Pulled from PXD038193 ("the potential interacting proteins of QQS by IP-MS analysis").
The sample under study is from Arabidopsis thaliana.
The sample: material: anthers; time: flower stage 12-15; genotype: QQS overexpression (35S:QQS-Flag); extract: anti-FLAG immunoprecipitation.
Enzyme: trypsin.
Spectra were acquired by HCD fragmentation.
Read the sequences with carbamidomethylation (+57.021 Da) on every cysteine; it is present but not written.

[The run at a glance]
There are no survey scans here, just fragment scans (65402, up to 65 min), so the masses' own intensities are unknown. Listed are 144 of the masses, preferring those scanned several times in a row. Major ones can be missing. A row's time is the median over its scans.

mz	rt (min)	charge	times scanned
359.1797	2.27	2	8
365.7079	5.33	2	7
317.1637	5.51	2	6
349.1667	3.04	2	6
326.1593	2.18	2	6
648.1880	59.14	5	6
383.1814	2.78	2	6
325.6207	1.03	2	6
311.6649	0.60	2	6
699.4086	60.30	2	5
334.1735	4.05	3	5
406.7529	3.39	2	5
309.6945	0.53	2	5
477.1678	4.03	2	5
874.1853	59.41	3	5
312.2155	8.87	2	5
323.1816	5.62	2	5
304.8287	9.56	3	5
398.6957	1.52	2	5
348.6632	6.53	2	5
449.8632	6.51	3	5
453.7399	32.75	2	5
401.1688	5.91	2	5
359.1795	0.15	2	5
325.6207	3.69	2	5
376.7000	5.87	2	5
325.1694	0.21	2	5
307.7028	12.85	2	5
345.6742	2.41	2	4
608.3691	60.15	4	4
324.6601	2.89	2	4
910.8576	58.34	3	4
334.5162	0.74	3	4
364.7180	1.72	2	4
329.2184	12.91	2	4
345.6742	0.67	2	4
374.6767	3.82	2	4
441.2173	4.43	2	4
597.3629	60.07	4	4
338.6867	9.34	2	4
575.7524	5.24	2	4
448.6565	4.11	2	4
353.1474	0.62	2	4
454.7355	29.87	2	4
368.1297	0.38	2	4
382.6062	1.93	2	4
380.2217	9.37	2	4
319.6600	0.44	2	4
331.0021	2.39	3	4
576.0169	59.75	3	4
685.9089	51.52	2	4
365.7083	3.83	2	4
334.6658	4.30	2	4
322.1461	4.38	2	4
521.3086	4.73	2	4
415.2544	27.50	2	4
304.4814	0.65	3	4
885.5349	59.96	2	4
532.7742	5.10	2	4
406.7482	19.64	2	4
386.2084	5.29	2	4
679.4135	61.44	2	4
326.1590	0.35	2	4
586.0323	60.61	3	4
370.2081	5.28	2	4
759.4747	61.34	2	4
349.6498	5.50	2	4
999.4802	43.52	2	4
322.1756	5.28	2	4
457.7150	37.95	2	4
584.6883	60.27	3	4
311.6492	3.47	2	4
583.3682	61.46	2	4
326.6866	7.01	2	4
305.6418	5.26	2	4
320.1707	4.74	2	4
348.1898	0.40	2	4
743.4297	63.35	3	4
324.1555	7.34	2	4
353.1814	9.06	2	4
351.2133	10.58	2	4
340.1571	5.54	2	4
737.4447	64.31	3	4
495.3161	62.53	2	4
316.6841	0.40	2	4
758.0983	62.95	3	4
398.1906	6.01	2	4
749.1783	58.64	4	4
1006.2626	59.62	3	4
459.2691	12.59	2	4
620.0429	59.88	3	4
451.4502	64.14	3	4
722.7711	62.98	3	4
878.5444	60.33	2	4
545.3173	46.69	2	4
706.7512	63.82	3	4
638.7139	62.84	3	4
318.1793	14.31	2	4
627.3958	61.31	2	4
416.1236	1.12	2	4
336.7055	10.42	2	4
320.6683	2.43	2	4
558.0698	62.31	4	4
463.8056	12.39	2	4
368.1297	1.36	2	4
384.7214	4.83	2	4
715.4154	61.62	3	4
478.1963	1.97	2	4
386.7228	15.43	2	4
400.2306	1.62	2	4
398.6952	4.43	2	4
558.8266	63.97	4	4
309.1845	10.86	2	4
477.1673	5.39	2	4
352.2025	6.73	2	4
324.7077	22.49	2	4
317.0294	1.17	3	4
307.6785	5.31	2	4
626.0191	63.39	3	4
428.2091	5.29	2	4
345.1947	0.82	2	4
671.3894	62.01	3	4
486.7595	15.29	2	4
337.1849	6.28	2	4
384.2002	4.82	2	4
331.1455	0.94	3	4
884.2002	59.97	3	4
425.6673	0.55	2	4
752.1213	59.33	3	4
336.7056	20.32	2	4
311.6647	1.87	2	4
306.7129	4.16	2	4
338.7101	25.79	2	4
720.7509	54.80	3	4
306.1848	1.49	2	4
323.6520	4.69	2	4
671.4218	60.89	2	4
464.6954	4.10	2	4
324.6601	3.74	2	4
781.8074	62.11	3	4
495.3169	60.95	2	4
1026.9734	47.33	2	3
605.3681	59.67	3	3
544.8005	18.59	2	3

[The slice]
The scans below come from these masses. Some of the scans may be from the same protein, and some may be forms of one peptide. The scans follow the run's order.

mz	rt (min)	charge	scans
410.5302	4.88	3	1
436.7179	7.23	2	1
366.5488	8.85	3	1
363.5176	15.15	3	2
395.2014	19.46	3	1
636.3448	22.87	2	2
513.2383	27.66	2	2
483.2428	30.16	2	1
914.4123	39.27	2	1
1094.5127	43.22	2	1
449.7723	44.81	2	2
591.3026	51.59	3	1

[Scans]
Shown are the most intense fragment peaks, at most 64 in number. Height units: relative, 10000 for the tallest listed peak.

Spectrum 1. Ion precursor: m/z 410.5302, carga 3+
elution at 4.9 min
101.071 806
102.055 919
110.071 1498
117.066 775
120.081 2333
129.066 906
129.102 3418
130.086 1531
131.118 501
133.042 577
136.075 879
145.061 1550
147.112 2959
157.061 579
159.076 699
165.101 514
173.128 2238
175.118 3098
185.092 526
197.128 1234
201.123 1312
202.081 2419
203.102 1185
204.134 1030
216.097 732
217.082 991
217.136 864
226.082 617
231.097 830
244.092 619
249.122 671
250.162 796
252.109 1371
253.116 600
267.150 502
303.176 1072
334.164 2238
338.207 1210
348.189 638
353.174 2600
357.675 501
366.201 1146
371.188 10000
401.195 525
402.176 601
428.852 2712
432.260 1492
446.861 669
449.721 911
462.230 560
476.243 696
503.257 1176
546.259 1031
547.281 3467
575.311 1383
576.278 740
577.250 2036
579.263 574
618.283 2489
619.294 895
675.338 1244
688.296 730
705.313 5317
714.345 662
Interpretation: TETPSAGHTNSK 90%
Source protein: Protein SWOLLEN 1 (SWO1, F4JP43)
Peak identities: {"imm(E)": 102.055, "imm(H)": 110.071, "y1-H2O": 129.102, "y1-NH3": 130.086, "y1": 147.112, "a2": 203.102, "b2": 231.097, "y3": 348.189, "y8++": 401.195, "y9++": 449.721, "y7": 714.345}

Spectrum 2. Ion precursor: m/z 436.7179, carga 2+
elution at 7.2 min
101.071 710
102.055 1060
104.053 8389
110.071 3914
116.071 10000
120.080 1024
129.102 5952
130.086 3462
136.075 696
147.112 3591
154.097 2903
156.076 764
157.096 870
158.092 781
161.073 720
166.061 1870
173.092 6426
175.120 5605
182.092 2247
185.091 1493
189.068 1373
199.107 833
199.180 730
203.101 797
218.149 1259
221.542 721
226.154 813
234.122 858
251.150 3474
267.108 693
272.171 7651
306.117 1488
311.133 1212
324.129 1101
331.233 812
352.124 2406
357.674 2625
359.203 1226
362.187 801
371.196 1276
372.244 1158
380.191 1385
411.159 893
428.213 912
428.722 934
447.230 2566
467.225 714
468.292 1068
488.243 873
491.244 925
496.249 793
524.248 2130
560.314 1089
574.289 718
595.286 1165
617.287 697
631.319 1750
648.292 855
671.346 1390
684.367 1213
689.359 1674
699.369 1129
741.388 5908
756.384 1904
Interpretation: MGSEHLAK 99%
Source protein: Phragmoplastin DRP1A (DRP1A, P42697)
Peak identities: {"imm(E)": 102.055, "imm(M)": 104.053, "imm(H)": 110.071, "y1-H2O": 129.102, "y1-NH3": 130.086, "y1": 147.112, "a2": 161.073, "b2": 189.068, "y2": 218.149, "y3": 331.233, "y7++": 371.196, "int. EHL": 380.191, "int. GSEH": 411.159, "int. SEHL": 467.225, "y4": 468.292, "y6": 684.367, "y7": 741.388}

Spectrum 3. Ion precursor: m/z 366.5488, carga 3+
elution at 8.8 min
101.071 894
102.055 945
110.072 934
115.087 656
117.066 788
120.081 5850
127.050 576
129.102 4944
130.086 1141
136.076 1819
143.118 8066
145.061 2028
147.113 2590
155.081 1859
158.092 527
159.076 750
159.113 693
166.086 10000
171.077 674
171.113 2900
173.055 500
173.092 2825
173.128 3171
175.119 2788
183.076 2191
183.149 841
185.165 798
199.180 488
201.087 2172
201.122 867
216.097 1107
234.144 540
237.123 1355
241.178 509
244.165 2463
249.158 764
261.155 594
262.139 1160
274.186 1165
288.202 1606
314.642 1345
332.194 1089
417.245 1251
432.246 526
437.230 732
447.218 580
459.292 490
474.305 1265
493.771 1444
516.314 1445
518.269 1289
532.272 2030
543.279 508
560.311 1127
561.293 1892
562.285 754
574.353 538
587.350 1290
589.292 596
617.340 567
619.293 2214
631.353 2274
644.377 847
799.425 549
Interpretation: LGKPIAADAGGK 99%
Source protein: Phragmoplastin DRP1A (DRP1A, P42697)
Peak identities: {"y1-H2O": 129.102, "y1-NH3": 130.086, "a2": 143.118, "y1": 147.113, "b2": 171.113, "y3": 261.155, "y4": 332.194, "y5": 447.218, "y7": 589.292, "y9": 799.425}

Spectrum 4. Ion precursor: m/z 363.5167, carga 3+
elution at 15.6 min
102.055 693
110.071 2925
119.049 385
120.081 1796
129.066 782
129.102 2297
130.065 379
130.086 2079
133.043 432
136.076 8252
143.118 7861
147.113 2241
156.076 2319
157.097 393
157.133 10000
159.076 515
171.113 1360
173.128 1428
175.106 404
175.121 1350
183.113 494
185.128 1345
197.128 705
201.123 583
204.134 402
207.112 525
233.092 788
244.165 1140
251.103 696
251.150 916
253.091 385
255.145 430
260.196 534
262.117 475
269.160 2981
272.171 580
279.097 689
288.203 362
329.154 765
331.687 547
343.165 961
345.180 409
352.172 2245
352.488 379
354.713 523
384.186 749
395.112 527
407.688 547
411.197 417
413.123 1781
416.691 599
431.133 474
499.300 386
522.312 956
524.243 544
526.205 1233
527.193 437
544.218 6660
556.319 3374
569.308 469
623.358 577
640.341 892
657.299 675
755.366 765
Interpretation: GLYDAGDHIK 99%
Source protein: Endoglucanase 10 (At1g75680, Q8LCP6)
Peak identities: {"imm(H)": 110.071, "y1-H2O": 129.102, "y1-NH3": 130.086, "imm(Y)": 136.076, "a2": 143.118, "y1": 147.113, "b2": 171.113, "y2": 260.196, "y5": 569.308, "y6": 640.341, "y7": 755.366}

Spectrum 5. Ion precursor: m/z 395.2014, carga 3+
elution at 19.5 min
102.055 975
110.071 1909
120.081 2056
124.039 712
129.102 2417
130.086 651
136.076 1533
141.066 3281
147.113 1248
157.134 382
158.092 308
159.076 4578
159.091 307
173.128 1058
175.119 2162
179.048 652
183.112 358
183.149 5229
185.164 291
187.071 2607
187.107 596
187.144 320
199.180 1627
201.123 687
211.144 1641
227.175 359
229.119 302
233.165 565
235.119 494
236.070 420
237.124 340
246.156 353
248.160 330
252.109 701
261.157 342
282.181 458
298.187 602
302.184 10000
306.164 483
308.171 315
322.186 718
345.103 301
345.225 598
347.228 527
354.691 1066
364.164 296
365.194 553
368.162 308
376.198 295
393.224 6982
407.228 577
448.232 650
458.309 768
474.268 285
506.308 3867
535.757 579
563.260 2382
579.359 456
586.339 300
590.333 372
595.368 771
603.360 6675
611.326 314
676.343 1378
Interpretation: LDDNMHLVAR 90%
Source protein: Eukaryotic translation initiation factor 3 subunit D (TIF3D1, P56820)
Peak identities: {"imm(H)": 110.071, "y1-NH3": 158.092, "y1": 175.119, "a2": 201.123, "b2": 229.119, "y2": 246.156, "y5++": 298.187, "y3": 345.225, "y4": 458.309, "y9++": 535.757, "y5": 595.368}

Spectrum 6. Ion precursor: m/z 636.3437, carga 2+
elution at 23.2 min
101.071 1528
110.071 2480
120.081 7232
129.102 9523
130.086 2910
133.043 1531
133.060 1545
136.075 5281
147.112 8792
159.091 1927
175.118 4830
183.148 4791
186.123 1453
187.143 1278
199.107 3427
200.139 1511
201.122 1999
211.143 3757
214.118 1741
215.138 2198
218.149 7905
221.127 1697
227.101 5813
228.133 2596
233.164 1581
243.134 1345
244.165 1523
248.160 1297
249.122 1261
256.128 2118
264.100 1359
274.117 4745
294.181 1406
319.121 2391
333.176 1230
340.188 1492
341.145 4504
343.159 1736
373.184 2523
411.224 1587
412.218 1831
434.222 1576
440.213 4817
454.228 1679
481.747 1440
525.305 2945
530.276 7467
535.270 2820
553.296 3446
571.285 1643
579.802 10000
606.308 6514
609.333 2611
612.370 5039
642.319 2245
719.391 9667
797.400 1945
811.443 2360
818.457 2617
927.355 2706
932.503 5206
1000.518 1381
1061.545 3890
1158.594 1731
Interpretation: LPENVIATTDAK 99%
Source protein: Glycerol-3-phosphate dehydrogenase [NAD(+)] 2, chloroplastic (GLY1, Q949Q0)
Peak identities: {"y1-H2O": 129.102, "y1-NH3": 130.086, "y1": 147.112, "a2": 183.148, "int. NV-CO": 186.123, "int. PE-CO": 199.107, "y2-H2O": 200.139, "y2-NH3": 201.122, "b2": 211.143, "int. NV": 214.118, "y2": 218.149, "int. PE": 227.101, "y3": 333.176, "b3": 340.188, "int. PEN": 341.145, "int. ENV": 343.159, "y4": 434.222, "int. PENV": 440.213, "b4": 454.228, "a5": 525.305, "y5": 535.270, "b5": 553.296, "y11-NH3++": 571.285, "y11++": 579.802, "y6": 606.308, "y7": 719.391, "y8": 818.457, "y9": 932.503, "y10": 1061.545, "y11": 1158.594}

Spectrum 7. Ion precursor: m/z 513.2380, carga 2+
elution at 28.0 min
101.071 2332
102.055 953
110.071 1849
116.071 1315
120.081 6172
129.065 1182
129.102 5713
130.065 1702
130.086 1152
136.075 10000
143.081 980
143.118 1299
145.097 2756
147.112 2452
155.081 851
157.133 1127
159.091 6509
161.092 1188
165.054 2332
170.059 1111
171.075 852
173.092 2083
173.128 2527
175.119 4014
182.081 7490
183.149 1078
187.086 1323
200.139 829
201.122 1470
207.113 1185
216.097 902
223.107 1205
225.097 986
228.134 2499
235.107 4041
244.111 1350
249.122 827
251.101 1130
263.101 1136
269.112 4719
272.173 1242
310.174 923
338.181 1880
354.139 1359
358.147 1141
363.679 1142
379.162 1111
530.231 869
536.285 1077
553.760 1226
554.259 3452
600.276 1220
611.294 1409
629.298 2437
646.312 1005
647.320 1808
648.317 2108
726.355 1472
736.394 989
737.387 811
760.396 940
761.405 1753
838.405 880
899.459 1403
Interpretation: no confident match

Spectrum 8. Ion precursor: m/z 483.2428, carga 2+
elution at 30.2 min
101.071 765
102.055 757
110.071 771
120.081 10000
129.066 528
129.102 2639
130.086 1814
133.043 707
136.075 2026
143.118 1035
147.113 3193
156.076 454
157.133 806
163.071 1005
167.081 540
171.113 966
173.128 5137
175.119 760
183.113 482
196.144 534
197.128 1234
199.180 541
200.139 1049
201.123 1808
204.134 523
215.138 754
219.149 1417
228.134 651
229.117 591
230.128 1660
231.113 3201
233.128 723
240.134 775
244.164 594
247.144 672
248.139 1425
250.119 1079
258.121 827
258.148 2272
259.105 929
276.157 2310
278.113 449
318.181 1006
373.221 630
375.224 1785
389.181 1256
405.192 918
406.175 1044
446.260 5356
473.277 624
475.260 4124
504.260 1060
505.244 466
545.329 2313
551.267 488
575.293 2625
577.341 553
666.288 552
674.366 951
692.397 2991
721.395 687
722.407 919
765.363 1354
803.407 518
Interpretation: SIVDLCMK 98%
Source protein: Eukaryotic translation initiation factor 3 subunit D (TIF3D1, P56820)
Peak identities: {"y1-H2O": 129.102, "y1-NH3": 130.086, "imm(C(cam))": 133.043, "y1": 147.113, "a2": 173.128, "b2-H2O": 183.113, "b2": 201.123, "y4": 551.267, "y5": 666.288, "y6": 765.363}

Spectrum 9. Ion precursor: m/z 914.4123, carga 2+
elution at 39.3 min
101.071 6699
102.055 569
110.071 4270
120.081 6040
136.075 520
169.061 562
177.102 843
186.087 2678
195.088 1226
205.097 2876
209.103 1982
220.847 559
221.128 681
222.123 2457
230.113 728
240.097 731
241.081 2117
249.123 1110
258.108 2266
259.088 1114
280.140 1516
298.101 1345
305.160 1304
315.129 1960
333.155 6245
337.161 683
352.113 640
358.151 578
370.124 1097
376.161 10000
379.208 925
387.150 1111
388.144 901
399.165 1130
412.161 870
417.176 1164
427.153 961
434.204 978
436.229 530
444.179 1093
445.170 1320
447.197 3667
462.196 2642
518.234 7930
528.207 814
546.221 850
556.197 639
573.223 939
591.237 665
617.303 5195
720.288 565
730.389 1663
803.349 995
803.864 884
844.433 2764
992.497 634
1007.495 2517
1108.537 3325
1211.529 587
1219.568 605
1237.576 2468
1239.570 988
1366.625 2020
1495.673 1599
Interpretation: FGQEEETYNIVAAHGY 99%
Source protein: Photosystem II protein D1 (psbA, P83755)
Peak identities: {"imm(Q)": 101.071, "imm(E)": 102.055, "imm(H)": 110.071, "imm(F)": 120.081, "imm(Y)": 136.075, "a2": 177.102, "int. GQ": 186.087, "int. HG": 195.088, "b2": 205.097, "int. AH": 209.103, "int. QE-CO": 230.113, "int. QE-H2O": 240.097, "int. QE": 258.108, "int. AAH": 280.140, "a3": 305.160, "int. GQE": 315.129, "b3": 333.155, "int. AAHG": 337.161, "y3-H2O": 358.151, "y3": 376.161, "int. VAAH": 379.208, "int. QEE": 387.150, "a4": 434.204, "b4-NH3": 445.170, "y4": 447.197, "b4": 462.196, "y5": 518.234, "b5-H2O": 573.223, "b5": 591.237, "y6": 617.303, "b6": 720.288, "y7": 730.389, "y14-H2O++": 803.349, "y14-NH3++": 803.864, "y8": 844.433, "y9": 1007.495, "y10": 1108.537, "b10": 1211.529, "y11-H2O": 1219.568, "y11": 1237.576, "y12": 1366.625, "y13": 1495.673}

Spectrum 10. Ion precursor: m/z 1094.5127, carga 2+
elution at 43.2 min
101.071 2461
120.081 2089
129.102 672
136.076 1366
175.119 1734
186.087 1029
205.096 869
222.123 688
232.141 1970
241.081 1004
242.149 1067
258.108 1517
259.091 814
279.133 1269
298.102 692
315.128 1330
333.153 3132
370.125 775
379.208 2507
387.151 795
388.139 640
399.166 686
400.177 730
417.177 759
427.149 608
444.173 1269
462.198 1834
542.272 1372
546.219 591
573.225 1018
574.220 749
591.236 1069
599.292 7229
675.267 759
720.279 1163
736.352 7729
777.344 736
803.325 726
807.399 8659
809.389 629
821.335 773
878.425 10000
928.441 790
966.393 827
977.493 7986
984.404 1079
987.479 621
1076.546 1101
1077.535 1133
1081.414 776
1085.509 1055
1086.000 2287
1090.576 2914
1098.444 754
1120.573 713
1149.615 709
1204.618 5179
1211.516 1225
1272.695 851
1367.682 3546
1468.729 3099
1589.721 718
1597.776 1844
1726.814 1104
Against scan 9, the neutral mass is about 360.20 Da heavier. Recurring here: that scan's b2, b3, b4, b5, b6 and b10. Moved by the same mass: scan 9's y3 to 736.352 (y6 here), y5 to 878.425 (y8 here), y6 to 977.493 (y9 here), y7 to 1090.576 (y10 here), y8 to 1204.618 (y11 here).
Interpretation: FGQEEETYNIVAAHGYFGR 99%
Source protein: Photosystem II protein D1 (psbA, P83755)
Peak identities: {"imm(Q)": 101.071, "imm(F)": 120.081, "imm(Y)": 136.076, "y1": 175.119, "int. GQ": 186.087, "b2": 205.096, "y2": 232.141, "int. EE-H2O": 241.081, "int. VAA": 242.149, "int. QE": 258.108, "int. EE": 259.091, "int. GQE": 315.128, "b3": 333.153, "y3": 379.208, "int. QEE": 387.151, "int. GQEE": 444.173, "b4": 462.198, "y4": 542.272, "b5-H2O": 573.225, "b5-NH3": 574.220, "b5": 591.236, "y5": 599.292, "b6": 720.279, "y6": 736.352, "b7-H2O": 803.325, "b7": 821.335, "y8": 878.425, "y16++": 928.441, "b8-H2O": 966.393, "y9": 977.493, "b8": 984.404, "b9-NH3": 1081.414, "precursor-H2O++": 1085.509, "precursor-NH3++": 1086.000, "y10": 1090.576, "b9": 1098.444, "y11": 1204.618, "b10": 1211.516, "y12": 1367.682, "y13": 1468.729, "b14": 1589.721, "y14": 1597.776, "y15": 1726.814}

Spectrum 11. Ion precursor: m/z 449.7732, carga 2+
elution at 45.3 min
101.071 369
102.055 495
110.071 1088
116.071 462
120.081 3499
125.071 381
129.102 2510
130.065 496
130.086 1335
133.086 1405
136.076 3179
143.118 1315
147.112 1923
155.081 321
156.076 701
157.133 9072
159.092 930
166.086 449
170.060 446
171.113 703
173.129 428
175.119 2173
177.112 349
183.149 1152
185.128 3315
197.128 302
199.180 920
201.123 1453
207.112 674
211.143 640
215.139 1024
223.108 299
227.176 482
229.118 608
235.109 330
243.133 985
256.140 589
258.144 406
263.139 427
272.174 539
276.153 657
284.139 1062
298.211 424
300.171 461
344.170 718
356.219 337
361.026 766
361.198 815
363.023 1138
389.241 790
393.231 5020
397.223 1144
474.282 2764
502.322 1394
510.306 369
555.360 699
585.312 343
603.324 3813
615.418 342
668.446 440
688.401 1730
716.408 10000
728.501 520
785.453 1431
Interpretation: LPWLLEK 99%
Source protein: DEAD-box ATP-dependent RNA helicase 24 (RH24, O22907)
Peak identities: {"imm(E)": 102.055, "y1-H2O": 129.102, "y1-NH3": 130.086, "y1": 147.112, "imm(W)": 159.092, "a2": 183.149, "b2": 211.143, "y2-H2O": 258.144, "y2": 276.153, "int. LLE": 356.219, "y3": 389.241, "y6++": 393.231, "b3": 397.223, "y4": 502.322, "b4": 510.306, "y5": 688.401, "y6": 785.453}

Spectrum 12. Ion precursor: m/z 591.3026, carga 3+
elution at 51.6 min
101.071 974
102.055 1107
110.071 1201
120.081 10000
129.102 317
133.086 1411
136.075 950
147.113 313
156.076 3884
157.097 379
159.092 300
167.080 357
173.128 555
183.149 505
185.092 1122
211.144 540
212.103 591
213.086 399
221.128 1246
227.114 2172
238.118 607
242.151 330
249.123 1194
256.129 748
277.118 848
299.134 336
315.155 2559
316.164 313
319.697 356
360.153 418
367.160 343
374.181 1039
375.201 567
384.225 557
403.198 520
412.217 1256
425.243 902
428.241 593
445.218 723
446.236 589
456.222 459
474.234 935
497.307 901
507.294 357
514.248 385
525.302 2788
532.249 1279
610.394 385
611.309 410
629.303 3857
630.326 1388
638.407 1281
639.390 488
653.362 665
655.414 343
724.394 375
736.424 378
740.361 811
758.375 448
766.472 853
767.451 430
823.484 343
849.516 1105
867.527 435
Interpretation: no reliable match

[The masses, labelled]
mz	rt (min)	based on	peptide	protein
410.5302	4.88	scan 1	TETPSAGHTNSK	SWO1
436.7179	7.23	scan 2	MGSEHLAK	DRP1A
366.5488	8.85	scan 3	LGKPIAADAGGK	DRP1A
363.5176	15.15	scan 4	GLYDAGDHIK	At1g75680
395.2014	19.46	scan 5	LDDNMHLVAR	TIF3D1
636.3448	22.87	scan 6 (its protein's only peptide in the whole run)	LPENVIATTDAK	GLY1 (rests on one peptide)
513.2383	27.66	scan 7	unassigned	-
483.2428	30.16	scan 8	SIVDLCMK	TIF3D1
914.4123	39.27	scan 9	FGQEEETYNIVAAHGY	psbA
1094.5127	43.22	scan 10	FGQEEETYNIVAAHGYFGR	psbA
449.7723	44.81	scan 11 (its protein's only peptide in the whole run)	LPWLLEK	RH24 (rests on one peptide)
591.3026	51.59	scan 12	unassigned	-

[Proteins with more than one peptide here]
- Scans 2 and 3: 2 peptides of Phragmoplastin DRP1A (DRP1A, P42697). These scans cover residues 278-285 and 320-331 of its 610 residues.
- Scans 5 and 8: 2 peptides of Eukaryotic translation initiation factor 3 subunit D (TIF3D1, P56820). These scans cover residues 386-395 and 512-519 of its 591 residues.
- Scans 9 and 10: 2 peptides of Photosystem II protein D1 (psbA, P83755). These scans cover residues 239-257 of its 353 residues.